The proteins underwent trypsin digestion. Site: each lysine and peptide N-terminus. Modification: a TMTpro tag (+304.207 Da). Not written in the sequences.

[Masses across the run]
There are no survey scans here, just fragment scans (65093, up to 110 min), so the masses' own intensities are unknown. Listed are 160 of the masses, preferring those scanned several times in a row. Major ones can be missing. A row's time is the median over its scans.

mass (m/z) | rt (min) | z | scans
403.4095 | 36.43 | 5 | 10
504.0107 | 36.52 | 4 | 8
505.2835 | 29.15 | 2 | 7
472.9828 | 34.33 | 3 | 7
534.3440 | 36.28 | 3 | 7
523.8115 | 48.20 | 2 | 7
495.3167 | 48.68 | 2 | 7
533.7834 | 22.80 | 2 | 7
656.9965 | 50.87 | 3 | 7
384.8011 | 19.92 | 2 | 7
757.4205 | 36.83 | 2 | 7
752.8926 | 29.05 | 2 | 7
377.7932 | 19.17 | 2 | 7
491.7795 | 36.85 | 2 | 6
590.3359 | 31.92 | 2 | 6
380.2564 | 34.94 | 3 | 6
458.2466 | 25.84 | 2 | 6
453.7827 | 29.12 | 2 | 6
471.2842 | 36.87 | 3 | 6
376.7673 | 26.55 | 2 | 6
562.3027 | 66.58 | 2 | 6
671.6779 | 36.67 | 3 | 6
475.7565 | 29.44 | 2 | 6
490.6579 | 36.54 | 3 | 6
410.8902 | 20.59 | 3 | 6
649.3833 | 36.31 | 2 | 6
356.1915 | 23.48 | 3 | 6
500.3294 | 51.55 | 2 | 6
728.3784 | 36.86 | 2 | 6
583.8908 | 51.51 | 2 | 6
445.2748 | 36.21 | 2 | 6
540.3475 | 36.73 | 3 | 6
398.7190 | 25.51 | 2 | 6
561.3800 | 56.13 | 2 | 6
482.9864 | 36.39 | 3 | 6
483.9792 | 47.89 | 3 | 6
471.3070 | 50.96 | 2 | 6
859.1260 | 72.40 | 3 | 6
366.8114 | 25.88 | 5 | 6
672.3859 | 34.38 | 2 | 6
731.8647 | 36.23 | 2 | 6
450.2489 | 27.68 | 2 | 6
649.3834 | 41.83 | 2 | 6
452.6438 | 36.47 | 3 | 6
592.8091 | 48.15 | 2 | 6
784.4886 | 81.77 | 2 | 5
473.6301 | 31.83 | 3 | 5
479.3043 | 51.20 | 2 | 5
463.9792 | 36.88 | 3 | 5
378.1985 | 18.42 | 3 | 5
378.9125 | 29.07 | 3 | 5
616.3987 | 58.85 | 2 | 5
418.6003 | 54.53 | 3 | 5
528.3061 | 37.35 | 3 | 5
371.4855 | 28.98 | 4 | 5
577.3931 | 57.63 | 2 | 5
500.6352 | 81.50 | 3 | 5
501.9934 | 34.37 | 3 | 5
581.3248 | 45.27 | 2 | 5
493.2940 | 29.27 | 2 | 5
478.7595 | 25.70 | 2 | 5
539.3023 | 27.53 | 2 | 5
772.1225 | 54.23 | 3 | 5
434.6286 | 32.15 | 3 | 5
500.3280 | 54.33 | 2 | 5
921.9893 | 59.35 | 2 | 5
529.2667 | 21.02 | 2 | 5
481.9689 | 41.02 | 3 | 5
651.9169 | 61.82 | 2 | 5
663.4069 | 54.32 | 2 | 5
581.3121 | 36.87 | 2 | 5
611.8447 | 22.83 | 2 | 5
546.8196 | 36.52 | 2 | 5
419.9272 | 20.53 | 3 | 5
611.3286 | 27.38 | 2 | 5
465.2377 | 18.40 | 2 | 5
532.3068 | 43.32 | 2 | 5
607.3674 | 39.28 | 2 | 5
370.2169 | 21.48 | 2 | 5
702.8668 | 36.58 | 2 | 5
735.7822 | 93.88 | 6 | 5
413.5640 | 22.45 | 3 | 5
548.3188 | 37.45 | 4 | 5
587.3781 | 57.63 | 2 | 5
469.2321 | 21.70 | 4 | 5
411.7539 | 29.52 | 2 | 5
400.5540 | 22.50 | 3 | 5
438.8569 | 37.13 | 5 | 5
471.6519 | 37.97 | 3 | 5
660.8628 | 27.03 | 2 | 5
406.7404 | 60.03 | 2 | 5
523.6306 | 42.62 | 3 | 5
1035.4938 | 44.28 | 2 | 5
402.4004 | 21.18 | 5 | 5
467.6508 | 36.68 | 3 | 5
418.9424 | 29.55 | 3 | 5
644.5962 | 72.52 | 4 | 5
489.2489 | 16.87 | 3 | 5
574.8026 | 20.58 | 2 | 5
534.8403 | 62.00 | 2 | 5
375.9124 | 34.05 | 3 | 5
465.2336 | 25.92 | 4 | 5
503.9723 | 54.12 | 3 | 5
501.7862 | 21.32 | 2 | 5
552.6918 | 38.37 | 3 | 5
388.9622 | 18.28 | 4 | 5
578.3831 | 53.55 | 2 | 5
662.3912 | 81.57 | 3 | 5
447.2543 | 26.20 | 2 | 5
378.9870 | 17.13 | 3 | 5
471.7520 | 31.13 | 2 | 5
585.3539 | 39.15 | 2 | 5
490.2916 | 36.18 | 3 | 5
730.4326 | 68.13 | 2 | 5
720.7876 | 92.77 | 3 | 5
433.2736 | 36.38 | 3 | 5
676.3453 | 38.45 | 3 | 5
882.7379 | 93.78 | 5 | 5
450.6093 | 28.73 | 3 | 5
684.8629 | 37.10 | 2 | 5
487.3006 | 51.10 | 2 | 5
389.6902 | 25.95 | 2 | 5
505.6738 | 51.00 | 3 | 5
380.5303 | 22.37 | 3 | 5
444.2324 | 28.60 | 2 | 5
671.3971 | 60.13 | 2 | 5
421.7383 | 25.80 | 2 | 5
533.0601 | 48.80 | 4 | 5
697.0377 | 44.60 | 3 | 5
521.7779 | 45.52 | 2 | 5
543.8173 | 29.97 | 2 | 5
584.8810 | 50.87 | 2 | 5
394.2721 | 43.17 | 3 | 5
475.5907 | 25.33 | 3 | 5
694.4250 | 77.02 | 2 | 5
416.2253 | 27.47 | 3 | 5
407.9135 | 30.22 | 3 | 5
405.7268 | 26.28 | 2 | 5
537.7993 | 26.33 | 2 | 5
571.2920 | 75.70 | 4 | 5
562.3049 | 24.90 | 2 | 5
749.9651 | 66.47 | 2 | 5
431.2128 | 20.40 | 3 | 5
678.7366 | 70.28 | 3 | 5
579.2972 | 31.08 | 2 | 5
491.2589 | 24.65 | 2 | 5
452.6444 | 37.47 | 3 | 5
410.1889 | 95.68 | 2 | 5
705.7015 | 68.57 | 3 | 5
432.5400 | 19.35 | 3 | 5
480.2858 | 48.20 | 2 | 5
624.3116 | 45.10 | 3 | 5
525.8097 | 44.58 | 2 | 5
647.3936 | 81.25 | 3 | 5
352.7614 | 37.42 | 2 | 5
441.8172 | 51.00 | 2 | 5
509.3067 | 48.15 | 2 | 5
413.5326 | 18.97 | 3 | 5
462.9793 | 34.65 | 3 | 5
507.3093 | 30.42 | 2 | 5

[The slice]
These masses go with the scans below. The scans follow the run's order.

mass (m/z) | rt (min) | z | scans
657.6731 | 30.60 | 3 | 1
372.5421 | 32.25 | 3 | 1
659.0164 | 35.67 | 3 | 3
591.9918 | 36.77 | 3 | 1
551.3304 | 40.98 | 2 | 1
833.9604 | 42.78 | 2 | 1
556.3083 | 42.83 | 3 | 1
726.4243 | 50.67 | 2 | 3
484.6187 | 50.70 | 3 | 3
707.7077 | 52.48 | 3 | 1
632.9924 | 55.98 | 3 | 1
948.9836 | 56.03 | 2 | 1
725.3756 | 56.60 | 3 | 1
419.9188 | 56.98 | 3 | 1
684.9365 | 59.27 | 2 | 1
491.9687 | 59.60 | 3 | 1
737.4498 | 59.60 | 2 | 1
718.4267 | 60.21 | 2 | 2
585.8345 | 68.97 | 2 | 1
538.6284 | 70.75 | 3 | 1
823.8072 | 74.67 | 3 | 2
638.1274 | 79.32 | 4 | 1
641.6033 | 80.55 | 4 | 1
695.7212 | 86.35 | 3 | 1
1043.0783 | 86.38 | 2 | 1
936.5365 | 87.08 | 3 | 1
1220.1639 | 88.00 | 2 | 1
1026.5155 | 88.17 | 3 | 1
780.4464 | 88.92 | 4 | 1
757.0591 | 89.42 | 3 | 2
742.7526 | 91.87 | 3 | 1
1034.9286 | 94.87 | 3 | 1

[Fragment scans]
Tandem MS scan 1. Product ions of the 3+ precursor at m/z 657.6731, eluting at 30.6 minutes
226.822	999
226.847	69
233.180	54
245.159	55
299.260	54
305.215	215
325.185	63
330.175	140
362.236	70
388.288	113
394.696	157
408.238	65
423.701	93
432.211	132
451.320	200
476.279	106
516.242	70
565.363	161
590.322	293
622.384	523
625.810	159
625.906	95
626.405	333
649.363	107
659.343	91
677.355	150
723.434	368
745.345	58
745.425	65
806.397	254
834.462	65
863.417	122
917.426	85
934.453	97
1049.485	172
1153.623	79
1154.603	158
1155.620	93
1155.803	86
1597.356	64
Putative IDs:
#1 GNNSEGADAQTGNK, probability 99%
Identified fragments:
mz,ion
451.320,y1
565.363,y2
622.384,y3
723.434,y4
362.236,b1
476.279,b2
590.322,b3
677.355,b4
806.397,b5
863.417,b6
934.453,b7
1049.485,b8
834.462,y5-NH3
659.343,b4-H2O
917.426,b7-NH3
649.363,a4
305.215,cleaved tag

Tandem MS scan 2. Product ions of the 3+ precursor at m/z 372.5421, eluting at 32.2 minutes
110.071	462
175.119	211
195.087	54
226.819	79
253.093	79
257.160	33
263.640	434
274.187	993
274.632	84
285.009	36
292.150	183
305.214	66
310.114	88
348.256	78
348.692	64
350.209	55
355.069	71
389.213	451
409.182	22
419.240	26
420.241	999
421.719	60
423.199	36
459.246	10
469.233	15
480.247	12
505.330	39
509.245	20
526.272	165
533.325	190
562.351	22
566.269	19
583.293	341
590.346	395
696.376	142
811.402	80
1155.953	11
Putative IDs:
#1 DLGHDVR, probability 99%
Identified fragments:
mz,ion
175.119,y1
274.187,y2
389.213,y3
526.272,y4
263.640,y4++
583.293,y5
292.150,y5++
696.376,y6
348.692,y6++
420.241,b1
533.325,b2
590.346,b3
421.719,b5++
257.160,y2-NH3
509.245,y4-NH3
566.269,y5-NH3
505.330,a2
562.351,a3
195.087,int. GH
253.093,int. HD
310.114,int. GHD
409.182,int. GHDV
423.199,int. LGHD
110.071,imm. H
305.214,cleaved tag

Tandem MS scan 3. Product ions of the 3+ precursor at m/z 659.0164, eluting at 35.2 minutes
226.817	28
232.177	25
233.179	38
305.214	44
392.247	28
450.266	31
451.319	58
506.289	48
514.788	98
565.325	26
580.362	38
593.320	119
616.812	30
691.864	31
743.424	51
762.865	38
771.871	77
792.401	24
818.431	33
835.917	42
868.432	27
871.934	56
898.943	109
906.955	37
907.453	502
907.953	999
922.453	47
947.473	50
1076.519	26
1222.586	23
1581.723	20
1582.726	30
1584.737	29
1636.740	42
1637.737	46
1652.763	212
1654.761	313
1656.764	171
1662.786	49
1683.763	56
Putative IDs:
#1 SNSPQEERYEK, probability 99%
Identified fragments:
mz,ion
451.319,y1
580.362,y2
743.424,y3
450.266,y4++
514.788,y5++
691.864,y8++
792.401,y10++
392.247,b1
506.289,b2
593.320,b3
818.431,b5
947.473,b6
1076.519,b7
616.812,b8++
762.865,b10++
565.325,a3
305.214,cleaved tag

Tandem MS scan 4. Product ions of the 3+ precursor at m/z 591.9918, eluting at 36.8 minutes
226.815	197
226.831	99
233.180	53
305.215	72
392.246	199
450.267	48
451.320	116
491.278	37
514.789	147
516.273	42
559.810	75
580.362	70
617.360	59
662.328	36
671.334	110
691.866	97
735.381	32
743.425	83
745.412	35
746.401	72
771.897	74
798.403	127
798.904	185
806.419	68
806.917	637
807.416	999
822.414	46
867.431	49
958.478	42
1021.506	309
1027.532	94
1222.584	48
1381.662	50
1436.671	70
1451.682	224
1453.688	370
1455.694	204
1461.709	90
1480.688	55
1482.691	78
Against scan 3, this peptide measures about 201.07 Da lighter. The peaks in common include scan 3's b1, y1, y2, y3, y4++, y5++ and y8++. Moved by the same mass, divided by the ion's charge: that scan's b5 to 617.360 (b3 here), b6 to 746.401 (b4 here), b8++ to 516.273 (b6++ here), b10++ to 662.328 (b8++ here).
Putative IDs:
#1 SPQEERYEK, probability 99%
Identified fragments:
mz,ion
451.320,y1
580.362,y2
743.425,y3
450.267,y4++
514.789,y5++
691.866,y8++
392.246,b1
617.360,b3
746.401,b4
516.273,b6++
662.328,b8++
305.215,cleaved tag

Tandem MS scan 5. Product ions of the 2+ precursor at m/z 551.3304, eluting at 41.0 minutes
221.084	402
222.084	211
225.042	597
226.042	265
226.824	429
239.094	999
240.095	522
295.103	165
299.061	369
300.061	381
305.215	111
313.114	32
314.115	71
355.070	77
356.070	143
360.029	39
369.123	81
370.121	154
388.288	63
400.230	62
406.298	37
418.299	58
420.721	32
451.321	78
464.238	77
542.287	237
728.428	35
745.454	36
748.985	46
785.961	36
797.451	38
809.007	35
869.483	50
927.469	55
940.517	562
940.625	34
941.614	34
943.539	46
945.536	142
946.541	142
Putative IDs: unknown

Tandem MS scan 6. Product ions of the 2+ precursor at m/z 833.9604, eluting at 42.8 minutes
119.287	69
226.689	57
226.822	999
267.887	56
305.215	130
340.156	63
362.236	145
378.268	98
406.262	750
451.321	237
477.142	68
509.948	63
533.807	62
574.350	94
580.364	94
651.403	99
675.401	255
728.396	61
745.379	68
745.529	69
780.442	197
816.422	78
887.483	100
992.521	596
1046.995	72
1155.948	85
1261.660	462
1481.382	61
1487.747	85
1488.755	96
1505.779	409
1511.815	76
Putative IDs:
#1 TPATPDQ(+0.98)AEK, probability 99%
Identified fragments:
mz,ion
451.321,y1
580.364,y2
651.403,y3
780.442,y4
992.521,y6
1261.660,y9
406.262,b1
574.350,b3
675.401,b4
887.483,b6
378.268,a1
305.215,cleaved tag

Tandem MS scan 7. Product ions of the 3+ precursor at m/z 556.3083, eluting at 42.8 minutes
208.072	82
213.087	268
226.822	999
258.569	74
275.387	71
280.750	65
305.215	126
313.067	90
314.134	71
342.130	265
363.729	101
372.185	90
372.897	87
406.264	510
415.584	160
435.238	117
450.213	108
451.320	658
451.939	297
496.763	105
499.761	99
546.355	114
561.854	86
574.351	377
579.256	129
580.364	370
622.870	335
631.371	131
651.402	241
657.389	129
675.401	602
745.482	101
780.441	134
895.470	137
Same neutral mass as scan 6, at another charge and at about the same time. The peaks in common include that scan's b1, b3, b4, y1, y2, y3 and y4.
Putative IDs:
#1 TPATPDQ(+0.98)AEK, probability 99%
Identified fragments:
mz,ion
451.320,y1
580.364,y2
651.402,y3
780.441,y4
895.470,y5
496.763,y6++
406.264,b1
574.351,b3
675.401,b4
657.389,b4-H2O
546.355,a3
213.087,int. PD
314.134,int. TPD
342.130,int. PDQ(+0.98)
305.215,cleaved tag

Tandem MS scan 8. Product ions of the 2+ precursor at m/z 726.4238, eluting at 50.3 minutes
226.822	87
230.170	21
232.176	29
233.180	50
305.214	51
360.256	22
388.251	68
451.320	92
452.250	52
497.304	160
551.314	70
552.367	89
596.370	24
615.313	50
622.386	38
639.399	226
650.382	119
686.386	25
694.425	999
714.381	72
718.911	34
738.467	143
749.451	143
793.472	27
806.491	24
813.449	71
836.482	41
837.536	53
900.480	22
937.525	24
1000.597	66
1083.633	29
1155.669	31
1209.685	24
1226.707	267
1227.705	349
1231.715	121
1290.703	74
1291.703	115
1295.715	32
Putative IDs:
#1 M(+15.99)YVVSTK, probability 99%
Identified fragments:
mz,ion
451.320,y1
552.367,y2
639.399,y3
738.467,y4
837.536,y5
1000.597,y6
452.250,b1
615.313,b2
714.381,b3
813.449,b4
900.480,b5
551.314,b2-CH4SO
650.382,b3-CH4SO
749.451,b4-CH4SO
836.482,b5-CH4SO
937.525,b6-CH4SO
686.386,a3
694.425,p-CH4SO++
305.214,cleaved tag

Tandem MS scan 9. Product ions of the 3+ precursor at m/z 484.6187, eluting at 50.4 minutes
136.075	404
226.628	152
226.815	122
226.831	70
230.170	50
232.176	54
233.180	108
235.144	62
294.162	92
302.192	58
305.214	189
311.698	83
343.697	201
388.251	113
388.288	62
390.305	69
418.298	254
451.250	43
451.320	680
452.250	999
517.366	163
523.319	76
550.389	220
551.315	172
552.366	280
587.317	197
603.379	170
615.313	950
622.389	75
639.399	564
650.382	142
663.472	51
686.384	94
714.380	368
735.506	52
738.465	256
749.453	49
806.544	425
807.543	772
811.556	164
Same neutral mass as scan 8, in a different charge state and at about the same time. Recurring here: scan 8's b1, b2, b3, y1, y2, y3 and y4.
Putative IDs:
#1 M(+15.99)YVVSTK, probability 99%
Identified fragments:
mz,ion
451.320,y1
552.366,y2
639.399,y3
738.465,y4
452.250,b1
615.313,b2
714.380,b3
551.315,b2-CH4SO
650.382,b3-CH4SO
749.453,b4-CH4SO
587.317,a2
686.384,a3
136.075,imm. Y
305.214,cleaved tag

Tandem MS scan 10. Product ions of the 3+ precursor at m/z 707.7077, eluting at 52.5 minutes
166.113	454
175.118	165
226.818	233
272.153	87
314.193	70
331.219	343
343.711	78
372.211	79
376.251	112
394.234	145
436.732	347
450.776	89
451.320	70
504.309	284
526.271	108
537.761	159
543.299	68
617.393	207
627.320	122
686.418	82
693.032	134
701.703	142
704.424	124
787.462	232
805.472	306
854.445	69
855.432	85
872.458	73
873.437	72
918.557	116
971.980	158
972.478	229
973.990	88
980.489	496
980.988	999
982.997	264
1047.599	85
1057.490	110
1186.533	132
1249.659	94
Putative IDs:
#1 AQLSTIESDEVTPDRR, probability 99%
Identified fragments:
mz,ion
175.118,y1
331.219,y2
166.113,y2++
543.299,y4
272.153,y4++
372.211,y6++
872.458,y7
436.732,y7++
537.761,y9++
873.437,y15++
376.251,b1
504.309,b2
617.393,b3
704.424,b4
805.472,b5
918.557,b6
1047.599,b7
1249.659,b9
314.193,y2-NH3
526.271,y4-NH3
627.320,y5-NH3
854.445,y7-H2O
855.432,y7-NH3
1057.490,y9-NH3
1186.533,y10-NH3
686.418,b4-H2O
787.462,b5-H2O
701.703,p-H2O+++

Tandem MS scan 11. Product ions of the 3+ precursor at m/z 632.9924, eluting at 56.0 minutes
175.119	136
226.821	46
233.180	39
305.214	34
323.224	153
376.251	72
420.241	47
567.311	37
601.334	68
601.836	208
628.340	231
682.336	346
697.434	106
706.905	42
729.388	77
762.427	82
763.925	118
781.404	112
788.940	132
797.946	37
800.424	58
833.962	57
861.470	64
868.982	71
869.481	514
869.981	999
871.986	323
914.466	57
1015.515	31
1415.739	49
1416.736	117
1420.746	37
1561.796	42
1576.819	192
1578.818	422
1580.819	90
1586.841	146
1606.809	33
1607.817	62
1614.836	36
Putative IDs:
#1 DFDVTTNATPEQVR, probability 99%
Identified fragments:
mz,ion
175.119,y1
628.340,y5
729.388,y6
800.424,y7
914.466,y8
1015.515,y9
420.241,b1
567.311,b2
682.336,b3
781.404,b4
305.214,cleaved tag

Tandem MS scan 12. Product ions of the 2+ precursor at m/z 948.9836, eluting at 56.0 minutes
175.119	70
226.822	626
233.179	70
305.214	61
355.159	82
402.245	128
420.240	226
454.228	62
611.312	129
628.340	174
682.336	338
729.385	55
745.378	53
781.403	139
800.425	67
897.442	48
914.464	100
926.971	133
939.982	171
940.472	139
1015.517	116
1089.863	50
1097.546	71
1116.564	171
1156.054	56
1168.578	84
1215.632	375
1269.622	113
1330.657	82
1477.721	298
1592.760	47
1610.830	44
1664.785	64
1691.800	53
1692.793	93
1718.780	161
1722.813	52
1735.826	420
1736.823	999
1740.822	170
Same neutral mass as scan 11, at another charge and at about the same time. Shared peaks include that scan's b3, b4, y1, y5, y6, y7, y8 and y9.
Putative IDs:
#1 DFDVTTNATPEQVR, probability 99%
Identified fragments:
mz,ion
175.119,y1
402.245,y3
628.340,y5
729.385,y6
800.425,y7
914.464,y8
1015.517,y9
1116.564,y10
1215.632,y11
1330.657,y12
1477.721,y13
420.240,b1
682.336,b3
781.403,b4
1097.546,b7
1168.578,b8
1269.622,b9
611.312,y5-NH3
897.442,y8-NH3
939.982,p-H2O++
940.472,p-NH3++
355.159,int. PEQ
454.228,int. PEQV
305.214,cleaved tag

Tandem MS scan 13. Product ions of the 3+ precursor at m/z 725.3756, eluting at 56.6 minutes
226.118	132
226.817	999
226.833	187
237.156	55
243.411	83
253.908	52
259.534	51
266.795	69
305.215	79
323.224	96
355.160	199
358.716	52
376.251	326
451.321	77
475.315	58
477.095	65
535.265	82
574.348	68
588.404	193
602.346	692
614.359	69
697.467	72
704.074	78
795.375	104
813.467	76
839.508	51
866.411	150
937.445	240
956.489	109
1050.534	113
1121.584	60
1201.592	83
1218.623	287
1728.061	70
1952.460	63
Putative IDs:
#1 APEPQEPALAANSQSFGR, probability 90%
Identified fragments:
mz,ion
795.375,y7
866.411,y8
937.445,y9
1050.534,y10
1218.623,y12
376.251,b1
602.346,b3
1201.592,y12-NH3
574.348,a3
226.118,int. PQ
355.160,int. EPQ
305.215,cleaved tag

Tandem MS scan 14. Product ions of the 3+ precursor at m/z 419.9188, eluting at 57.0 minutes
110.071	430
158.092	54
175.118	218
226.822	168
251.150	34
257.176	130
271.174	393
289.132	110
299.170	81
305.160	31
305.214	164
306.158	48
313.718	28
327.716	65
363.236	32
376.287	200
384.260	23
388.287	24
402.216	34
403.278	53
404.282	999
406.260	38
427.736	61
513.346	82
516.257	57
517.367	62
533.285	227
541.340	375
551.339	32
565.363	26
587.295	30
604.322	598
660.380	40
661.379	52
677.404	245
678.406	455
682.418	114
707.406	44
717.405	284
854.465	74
Putative IDs:
#1 VHLANIMR, probability 99%
Identified fragments:
mz,ion
175.118,y1
306.158,y2
533.285,y4
604.322,y5
717.405,y6
854.465,y7
427.736,y7++
404.282,b1
541.340,b2
271.174,b2++
327.716,b3++
363.236,b4++
158.092,y1-NH3
289.132,y2-NH3
402.216,y3-NH3
516.257,y4-NH3
587.295,y5-NH3
376.287,a1
513.346,a2
251.150,int. HL
299.170,int. LAN
110.071,imm. H
305.214,cleaved tag

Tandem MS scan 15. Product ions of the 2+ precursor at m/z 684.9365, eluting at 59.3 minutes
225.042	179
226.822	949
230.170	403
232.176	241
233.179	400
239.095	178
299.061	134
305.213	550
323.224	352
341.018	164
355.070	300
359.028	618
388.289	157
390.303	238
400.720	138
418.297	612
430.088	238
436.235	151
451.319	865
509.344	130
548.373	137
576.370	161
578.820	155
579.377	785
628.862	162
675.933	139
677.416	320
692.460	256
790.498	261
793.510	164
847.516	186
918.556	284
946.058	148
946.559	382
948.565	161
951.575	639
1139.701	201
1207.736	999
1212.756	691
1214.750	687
Putative IDs:
#1 IGTTLGAK, probability 99%
Identified fragments:
mz,ion
451.319,y1
579.377,y3
692.460,y4
793.510,y5
951.575,y7
418.297,b1
576.370,b3
677.416,b4
790.498,b5
847.516,b6
918.556,b7
390.303,a1
548.373,a3
675.933,p-H2O++
305.213,cleaved tag

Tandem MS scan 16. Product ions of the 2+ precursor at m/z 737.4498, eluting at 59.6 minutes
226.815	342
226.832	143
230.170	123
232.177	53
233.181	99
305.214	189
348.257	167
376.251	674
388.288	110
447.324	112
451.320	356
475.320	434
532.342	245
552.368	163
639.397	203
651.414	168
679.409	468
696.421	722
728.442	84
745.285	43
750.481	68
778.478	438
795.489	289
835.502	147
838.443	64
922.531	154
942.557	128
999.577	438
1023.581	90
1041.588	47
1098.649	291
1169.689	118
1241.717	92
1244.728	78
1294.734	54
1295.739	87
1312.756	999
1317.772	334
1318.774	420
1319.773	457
Putative IDs:
#1 AVGFVGSTK, probability 99%
Identified fragments:
mz,ion
451.320,y1
552.368,y2
639.397,y3
696.421,y4
795.489,y5
942.557,y6
999.577,y7
1098.649,y8
376.251,b1
475.320,b2
532.342,b3
679.409,b4
778.478,b5
835.502,b6
922.531,b7
1023.581,b8
348.257,a1
447.324,a2
651.414,a4
750.481,a5
728.442,p-H2O++
305.214,cleaved tag

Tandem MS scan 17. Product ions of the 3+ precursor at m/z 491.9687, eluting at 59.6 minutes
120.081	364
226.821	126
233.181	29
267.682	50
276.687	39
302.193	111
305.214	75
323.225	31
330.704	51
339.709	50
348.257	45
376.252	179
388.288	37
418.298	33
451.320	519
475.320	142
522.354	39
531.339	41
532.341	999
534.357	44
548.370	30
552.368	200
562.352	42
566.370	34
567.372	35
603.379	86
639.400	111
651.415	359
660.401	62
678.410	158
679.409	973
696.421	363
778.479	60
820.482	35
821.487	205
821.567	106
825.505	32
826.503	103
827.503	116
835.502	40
Same neutral mass as scan 16, in a different charge state and at about the same time. The peaks in common include that scan's b3, b4, b5, b6, y1, y2, y3 and y4.
Putative IDs:
#1 AVGFVGSTK, probability 99%
Identified fragments:
mz,ion
451.320,y1
552.368,y2
276.687,y2++
639.400,y3
696.421,y4
376.252,b1
475.320,b2
532.341,b3
679.409,b4
778.479,b5
835.502,b6
534.357,y2-H2O
267.682,y2-H2O++
678.410,y4-H2O
339.709,y4-H2O++
348.257,a1
651.415,a4
120.081,imm. F
305.214,cleaved tag

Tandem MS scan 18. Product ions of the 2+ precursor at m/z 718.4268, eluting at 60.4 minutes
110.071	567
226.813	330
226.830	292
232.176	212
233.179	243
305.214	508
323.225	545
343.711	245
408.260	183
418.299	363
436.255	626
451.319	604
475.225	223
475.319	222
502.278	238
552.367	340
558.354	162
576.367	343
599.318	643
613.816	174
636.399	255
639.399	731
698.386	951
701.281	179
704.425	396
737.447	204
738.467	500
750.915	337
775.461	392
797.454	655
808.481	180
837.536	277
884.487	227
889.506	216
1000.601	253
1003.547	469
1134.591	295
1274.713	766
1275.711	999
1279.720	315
Relative to scan 8, the neutral mass is about 15.99 Da lighter. Shared peaks include that scan's y1, y2, y3, y4, y5 and y6. Moved by the same mass: scan 8's b1 to 436.255, b2 to 599.318, b3 to 698.386, b4 to 797.454, b5 to 884.487.
Putative IDs:
#1 MYVVSTK, probability 99%
Identified fragments:
mz,ion
451.319,y1
552.367,y2
639.399,y3
738.467,y4
837.536,y5
1000.601,y6
436.255,b1
599.318,b2
698.386,b3
797.454,b4
884.487,b5
408.260,a1
305.214,cleaved tag

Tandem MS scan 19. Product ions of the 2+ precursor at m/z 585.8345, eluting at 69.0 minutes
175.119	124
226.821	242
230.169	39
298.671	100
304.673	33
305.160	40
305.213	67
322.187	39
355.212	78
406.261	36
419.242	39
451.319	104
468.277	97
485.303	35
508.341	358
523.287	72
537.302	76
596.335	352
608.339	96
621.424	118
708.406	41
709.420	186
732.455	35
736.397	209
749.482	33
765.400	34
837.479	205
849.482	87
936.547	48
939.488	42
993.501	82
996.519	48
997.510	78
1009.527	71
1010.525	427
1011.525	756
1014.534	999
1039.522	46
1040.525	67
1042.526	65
Putative IDs:
#1 TMAQLFR, probability 90%
Identified fragments:
mz,ion
175.119,y1
322.187,y2
765.400,y6
406.261,b1
537.302,b2
608.339,b3
736.397,b4
849.482,b5
305.160,y2-NH3
708.406,a4
305.213,cleaved tag
Another precursor seems to contribute: YQLQVAQLGK, charge 3, m/z 586.03; its peaks: y1 451.319, y2 508.341, b2 596.335, y3 621.424, b3 709.420, y4 749.482, b4 837.479, b5 936.547

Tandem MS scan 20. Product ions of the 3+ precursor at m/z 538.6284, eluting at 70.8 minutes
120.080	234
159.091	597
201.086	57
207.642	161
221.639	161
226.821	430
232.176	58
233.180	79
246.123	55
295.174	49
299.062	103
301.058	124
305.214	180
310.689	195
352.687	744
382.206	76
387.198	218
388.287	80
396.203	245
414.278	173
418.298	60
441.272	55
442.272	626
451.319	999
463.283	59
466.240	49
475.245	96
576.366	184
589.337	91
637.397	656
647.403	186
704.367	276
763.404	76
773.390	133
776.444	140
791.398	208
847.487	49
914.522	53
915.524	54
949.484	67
Putative IDs:
#1 HFDSWWK, probability 99%
Identified fragments:
mz,ion
451.319,y1
637.397,y2
442.272,b1
221.639,b1++
589.337,b2
295.174,b2++
704.367,b3
352.687,b3++
791.398,b4
396.203,b4++
310.689,y2-NH3++
773.390,b4-H2O
387.198,b4-H2O++
414.278,a1
763.404,a4
120.080,imm. F
159.091,imm. W
305.214,cleaved tag

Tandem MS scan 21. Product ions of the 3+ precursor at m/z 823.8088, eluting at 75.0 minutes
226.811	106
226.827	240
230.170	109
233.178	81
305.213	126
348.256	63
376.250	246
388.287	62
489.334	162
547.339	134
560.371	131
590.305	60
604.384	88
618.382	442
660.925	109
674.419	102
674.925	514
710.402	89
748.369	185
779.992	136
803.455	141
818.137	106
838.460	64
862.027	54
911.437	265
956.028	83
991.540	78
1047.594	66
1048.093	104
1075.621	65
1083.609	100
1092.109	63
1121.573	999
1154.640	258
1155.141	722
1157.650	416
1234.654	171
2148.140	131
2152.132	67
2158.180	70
Putative IDs:
#1 ALANEKLPIYGTGMNIR, probability 99%
Identified fragments:
mz,ion
590.305,y5
748.369,y7
911.437,y8
1121.573,y10
1234.654,y11
1047.594,y16++
376.250,b1
489.334,b2
560.371,b3
674.419,b4
803.455,b5
618.382,b6++
674.925,b7++
779.992,b9++
348.256,a1
818.137,p-NH3+++
305.213,cleaved tag
1048.093,y16++ 13C

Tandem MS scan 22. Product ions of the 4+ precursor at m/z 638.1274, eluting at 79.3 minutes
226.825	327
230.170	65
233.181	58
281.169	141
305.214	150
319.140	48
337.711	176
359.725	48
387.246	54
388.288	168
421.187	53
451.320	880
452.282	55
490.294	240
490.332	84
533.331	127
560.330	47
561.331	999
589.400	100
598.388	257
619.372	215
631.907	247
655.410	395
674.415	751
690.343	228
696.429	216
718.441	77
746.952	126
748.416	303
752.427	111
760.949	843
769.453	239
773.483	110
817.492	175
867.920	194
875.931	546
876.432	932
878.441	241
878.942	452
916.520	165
Putative IDs:
#1 GQALVGKEEIFNGFK, probability 99%
Identified fragments:
mz,ion
451.320,y1
598.388,y2
655.410,y3
769.453,y4
916.520,y5
490.294,b2
561.331,b3
674.415,b4
773.483,b5
631.907,b7++
696.429,b8++
760.949,b9++
817.492,b10++
752.427,y4-NH3
533.331,a3
319.140,int. FNG
490.332,int. GK
589.400,int. VGK
619.372,int. GKE
718.441,int. VGKE
748.416,int. GKEE
305.214,cleaved tag

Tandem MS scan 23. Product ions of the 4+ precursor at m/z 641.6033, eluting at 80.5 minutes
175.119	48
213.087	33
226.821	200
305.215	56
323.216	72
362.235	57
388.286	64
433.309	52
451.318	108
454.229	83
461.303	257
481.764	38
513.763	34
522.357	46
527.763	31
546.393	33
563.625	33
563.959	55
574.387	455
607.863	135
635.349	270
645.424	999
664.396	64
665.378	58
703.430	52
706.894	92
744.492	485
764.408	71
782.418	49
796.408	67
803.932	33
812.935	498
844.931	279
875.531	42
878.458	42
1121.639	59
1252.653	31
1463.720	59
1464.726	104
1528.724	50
Putative IDs:
#1 GVLAVMPDM(+15.99)DKFPYTVR, probability 99%
Identified fragments:
mz,ion
175.119,y1
635.349,y5
782.418,y6
607.863,y7++
665.378,y8++
796.408,y10++
844.931,y11++
563.625,y11+++
362.235,b1
461.303,b2
574.387,b3
645.424,b4
744.492,b5
875.531,b6
764.408,y6-H2O
812.935,y11-CH4SO++
433.309,a2
546.393,a3
213.087,int. PD
305.215,cleaved tag
563.959,y11+++ 13C

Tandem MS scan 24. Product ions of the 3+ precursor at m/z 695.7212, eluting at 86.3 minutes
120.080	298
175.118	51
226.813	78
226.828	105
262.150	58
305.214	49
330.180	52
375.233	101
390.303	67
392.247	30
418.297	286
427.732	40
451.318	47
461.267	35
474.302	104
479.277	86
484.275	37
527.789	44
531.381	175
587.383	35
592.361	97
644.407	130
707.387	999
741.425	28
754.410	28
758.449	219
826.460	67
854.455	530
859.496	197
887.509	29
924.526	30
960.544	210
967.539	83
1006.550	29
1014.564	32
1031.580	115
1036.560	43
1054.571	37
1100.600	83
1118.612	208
Putative IDs:
#1 SSLDFLSATTNGLVLSR, probability 99%
Identified fragments:
mz,ion
175.118,y1
262.150,y2
375.233,y3
474.302,y4
587.383,y5
644.407,y6
758.449,y7
859.496,y8
960.544,y9
1031.580,y10
1118.612,y11
392.247,b1
479.277,b2
592.361,b3
707.387,b4
854.455,b5
967.539,b6
1054.571,b7
741.425,y7-NH3
1100.600,y11-H2O
461.267,b2-H2O
1036.560,b7-H2O
826.460,a5
120.080,imm. F
305.214,cleaved tag

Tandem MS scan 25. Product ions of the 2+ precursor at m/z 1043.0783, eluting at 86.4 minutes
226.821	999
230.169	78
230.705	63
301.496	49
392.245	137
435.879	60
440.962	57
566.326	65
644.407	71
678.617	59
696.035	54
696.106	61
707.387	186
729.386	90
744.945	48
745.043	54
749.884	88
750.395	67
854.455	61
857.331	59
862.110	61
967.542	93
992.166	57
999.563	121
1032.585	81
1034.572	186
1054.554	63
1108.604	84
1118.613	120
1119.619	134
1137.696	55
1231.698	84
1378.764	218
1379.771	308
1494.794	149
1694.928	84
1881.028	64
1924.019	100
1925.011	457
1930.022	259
The same neutral mass as scan 24, in a different charge state and at about the same time. Recurring here: that scan's b1, b4, b5, b6, y6 and y11.
Putative IDs:
#1 SSLDFLSATTNGLVLSR, probability 90%
Identified fragments:
mz,ion
644.407,y6
1118.613,y11
1231.698,y12
1378.764,y13
392.245,b1
707.387,b4
854.455,b5
967.542,b6
1034.572,p-NH3++
1119.619,y11 13C
1379.771,y13 13C

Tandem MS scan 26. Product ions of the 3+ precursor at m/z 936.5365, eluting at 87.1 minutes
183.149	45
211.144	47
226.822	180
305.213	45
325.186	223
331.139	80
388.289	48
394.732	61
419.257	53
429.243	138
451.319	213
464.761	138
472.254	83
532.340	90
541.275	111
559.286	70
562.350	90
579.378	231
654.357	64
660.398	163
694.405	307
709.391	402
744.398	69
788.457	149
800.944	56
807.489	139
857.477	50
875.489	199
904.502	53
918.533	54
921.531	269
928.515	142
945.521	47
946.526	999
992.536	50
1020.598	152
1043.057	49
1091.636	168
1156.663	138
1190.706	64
Putative IDs:
#1 NLQQSAPINFSLVAVNLDQK, probability 99%
Identified fragments:
mz,ion
451.319,y1
579.378,y2
694.405,y3
807.489,y4
921.531,y5
1020.598,y6
1091.636,y7
1190.706,y8
419.257,b1
532.340,b2
660.398,b3
788.457,b4
875.489,b5
946.526,b6
1156.663,b8
562.350,y2-NH3
904.502,y5-NH3
857.477,b5-H2O
928.515,b6-H2O
918.533,a6
183.149,int. PI-CO
211.144,int. PI
325.186,int. PIN
472.254,int. PINF
559.286,int. PINFS
305.213,cleaved tag

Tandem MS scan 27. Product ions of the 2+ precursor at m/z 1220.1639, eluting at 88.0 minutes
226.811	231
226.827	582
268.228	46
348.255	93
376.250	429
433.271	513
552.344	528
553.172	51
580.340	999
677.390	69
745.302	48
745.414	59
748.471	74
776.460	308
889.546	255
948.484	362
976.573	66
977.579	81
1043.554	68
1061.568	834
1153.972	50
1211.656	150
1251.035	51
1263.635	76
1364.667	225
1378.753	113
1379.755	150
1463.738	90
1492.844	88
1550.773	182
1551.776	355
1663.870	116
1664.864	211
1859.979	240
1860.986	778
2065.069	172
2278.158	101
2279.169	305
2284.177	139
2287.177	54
Putative IDs:
#1 AGFPVLSVTSDLPGSTGVAGFR, probability 99%
Identified fragments:
mz,ion
948.484,y10
1061.568,y11
1263.635,y13
1364.667,y14
1463.738,y15
1550.773,y16
1663.870,y17
1859.979,y19
376.250,b1
433.271,b2
580.340,b3
677.390,b4
776.460,b5
889.546,b6
976.573,b7
1378.753,b11
1043.554,y11-H2O
348.255,a1
552.344,a3
1211.656,p-NH3++
977.579,b7 13C
1379.755,b11 13C
1664.864,y17 13C

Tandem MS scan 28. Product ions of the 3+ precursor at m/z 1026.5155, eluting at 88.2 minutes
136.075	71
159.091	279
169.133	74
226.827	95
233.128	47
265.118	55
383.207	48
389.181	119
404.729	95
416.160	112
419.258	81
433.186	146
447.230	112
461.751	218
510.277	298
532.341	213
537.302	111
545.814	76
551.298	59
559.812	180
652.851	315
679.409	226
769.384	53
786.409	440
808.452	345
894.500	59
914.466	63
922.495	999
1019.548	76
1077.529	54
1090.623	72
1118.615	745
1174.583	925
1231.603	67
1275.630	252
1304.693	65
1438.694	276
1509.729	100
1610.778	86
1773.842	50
Putative IDs:
#1 NIFENPVWYTAYTPYQPEISQGR, probability 99%
Identified fragments:
mz,ion
447.230,y4
786.409,y7
914.466,y8
1077.529,y9
1174.583,y10
1275.630,y11
1438.694,y12
1509.729,y13
1610.778,y14
1773.842,y15
419.258,b1
532.341,b2
679.409,b3
808.452,b4
922.495,b5
1019.548,b6
1118.615,b7
1304.693,b8
769.384,y7-NH3
894.500,a5
1090.623,a7
265.118,int. YT
383.207,int. PVW
389.181,int. PYQ
136.075,imm. Y
159.091,imm. W

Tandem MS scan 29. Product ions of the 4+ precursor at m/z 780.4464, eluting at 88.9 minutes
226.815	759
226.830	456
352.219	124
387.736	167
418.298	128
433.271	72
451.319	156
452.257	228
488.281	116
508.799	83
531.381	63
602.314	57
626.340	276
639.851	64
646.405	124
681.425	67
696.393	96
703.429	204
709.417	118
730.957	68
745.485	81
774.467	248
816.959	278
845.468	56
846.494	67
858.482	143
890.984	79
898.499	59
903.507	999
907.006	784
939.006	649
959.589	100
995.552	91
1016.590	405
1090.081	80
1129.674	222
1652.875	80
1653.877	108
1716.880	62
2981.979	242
Putative IDs:
#1 IIDGAELLIPM(+15.99)AGLINKEDELAR, probability 99%
Identified fragments:
mz,ion
488.281,y4
639.851,y8++
696.393,y9++
816.959,y12++
939.006,y14++
626.340,y14+++
995.552,y15++
418.298,b1
531.381,b2
646.405,b3
703.429,b4
774.467,b5
903.507,b6
1016.590,b7
1129.674,b8
907.006,y14-CH4SO++

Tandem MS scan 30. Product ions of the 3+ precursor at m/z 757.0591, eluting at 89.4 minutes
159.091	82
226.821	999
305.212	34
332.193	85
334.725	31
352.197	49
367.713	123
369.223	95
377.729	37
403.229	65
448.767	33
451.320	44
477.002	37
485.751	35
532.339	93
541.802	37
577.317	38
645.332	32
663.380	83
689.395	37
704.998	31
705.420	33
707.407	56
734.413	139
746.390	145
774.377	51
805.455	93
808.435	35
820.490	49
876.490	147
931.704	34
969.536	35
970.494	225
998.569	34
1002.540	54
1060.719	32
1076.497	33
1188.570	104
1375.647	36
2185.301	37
Putative IDs:
#1 NIMAAAW(+15.99)SMPVEFEPPR selected as M+3, probability 85%
#2 NIMAAAWSM(+15.99)PVEFEPPR selected as M+3, probability 5%
Identified fragments for the first candidate:
mz,ion
369.223,y3
645.332,y5
774.377,y6
970.494,y8
485.751,y8++
1188.570,y10
532.339,b2
663.380,b3
734.413,b4
805.455,b5
876.490,b6
352.197,y3-NH3
159.091,imm. W
305.212,cleaved tag

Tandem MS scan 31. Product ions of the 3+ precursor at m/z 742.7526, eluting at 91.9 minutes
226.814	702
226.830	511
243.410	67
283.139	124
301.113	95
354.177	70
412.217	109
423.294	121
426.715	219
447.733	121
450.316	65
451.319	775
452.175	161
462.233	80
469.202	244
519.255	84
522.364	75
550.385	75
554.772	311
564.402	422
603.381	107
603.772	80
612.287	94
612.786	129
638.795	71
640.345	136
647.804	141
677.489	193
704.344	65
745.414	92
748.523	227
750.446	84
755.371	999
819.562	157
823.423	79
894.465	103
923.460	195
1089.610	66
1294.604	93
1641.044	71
Putative IDs:
#1 MGFDPANADALAALLK, probability 99%
Identified fragments:
mz,ion
451.319,y1
564.402,y2
677.489,y3
748.523,y4
819.562,y5
640.345,b3
755.371,b4
923.460,b6
1294.604,b10
283.139,int. PAN
301.113,int. NAD
354.177,int. PANA
469.202,int. PANAD

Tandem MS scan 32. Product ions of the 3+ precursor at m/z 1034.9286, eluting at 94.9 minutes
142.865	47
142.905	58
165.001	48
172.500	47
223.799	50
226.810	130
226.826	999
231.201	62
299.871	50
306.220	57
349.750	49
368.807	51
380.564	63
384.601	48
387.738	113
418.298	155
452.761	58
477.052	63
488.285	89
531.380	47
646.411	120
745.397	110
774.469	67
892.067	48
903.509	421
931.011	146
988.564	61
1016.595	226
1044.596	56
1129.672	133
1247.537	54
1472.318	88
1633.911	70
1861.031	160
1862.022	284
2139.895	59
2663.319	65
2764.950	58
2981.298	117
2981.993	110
Against scan 29, the neutral mass is about 15.99 Da lighter. The peaks in common include scan 29's b1, b2, b3, b5, b6, b7, b8 and y4. Moved by the same mass, divided by the ion's charge: scan 29's y14++ to 931.011.
Putative IDs:
#1 IIDGAELLIPMAGLINKEDELAR, probability 90%
Identified fragments:
mz,ion
488.285,y4
1861.031,y14
931.011,y14++
418.298,b1
531.380,b2
646.411,b3
774.469,b5
903.509,b6
1016.595,b7
1129.672,b8
1862.022,y14 13C

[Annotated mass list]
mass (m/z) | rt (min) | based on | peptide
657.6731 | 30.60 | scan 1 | GNNSEGADAQTGNK
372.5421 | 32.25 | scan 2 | DLGHDVR
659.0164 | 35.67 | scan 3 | SNSPQEERYEK
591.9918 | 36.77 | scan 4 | SPQEERYEK
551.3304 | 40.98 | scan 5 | unknown
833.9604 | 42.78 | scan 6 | TPATPDQ(+0.98)AEK
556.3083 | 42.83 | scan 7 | TPATPDQ(+0.98)AEK
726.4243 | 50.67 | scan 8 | M(+15.99)YVVSTK
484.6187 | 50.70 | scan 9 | M(+15.99)YVVSTK
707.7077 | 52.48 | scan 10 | AQLSTIESDEVTPDRR
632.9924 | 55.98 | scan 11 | DFDVTTNATPEQVR
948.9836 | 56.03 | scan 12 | DFDVTTNATPEQVR
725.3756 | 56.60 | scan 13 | APEPQEPALAANSQSFGR
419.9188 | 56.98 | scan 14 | VHLANIMR
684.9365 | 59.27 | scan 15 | IGTTLGAK
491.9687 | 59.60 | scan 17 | AVGFVGSTK
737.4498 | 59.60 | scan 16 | AVGFVGSTK
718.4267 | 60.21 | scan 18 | MYVVSTK
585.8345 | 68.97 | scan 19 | TMAQLFR
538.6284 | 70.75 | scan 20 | HFDSWWK
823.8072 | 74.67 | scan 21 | ALANEKLPIYGTGMNIR
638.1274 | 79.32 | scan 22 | GQALVGKEEIFNGFK
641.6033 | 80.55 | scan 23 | GVLAVMPDM(+15.99)DKFPYTVR
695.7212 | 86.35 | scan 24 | SSLDFLSATTNGLVLSR
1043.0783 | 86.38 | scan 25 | SSLDFLSATTNGLVLSR
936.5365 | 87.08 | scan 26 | NLQQSAPINFSLVAVNLDQK
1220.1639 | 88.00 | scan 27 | AGFPVLSVTSDLPGSTGVAGFR
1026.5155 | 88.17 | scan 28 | NIFENPVWYTAYTPYQPEISQGR
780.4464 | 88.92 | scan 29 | IIDGAELLIPM(+15.99)AGLINKEDELAR
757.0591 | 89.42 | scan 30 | NIMAAAW(+15.99)SMPVEFEPPR selected as M+3 (site uncertain)
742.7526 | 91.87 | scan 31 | MGFDPANADALAALLK
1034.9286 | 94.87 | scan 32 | IIDGAELLIPMAGLINKEDELAR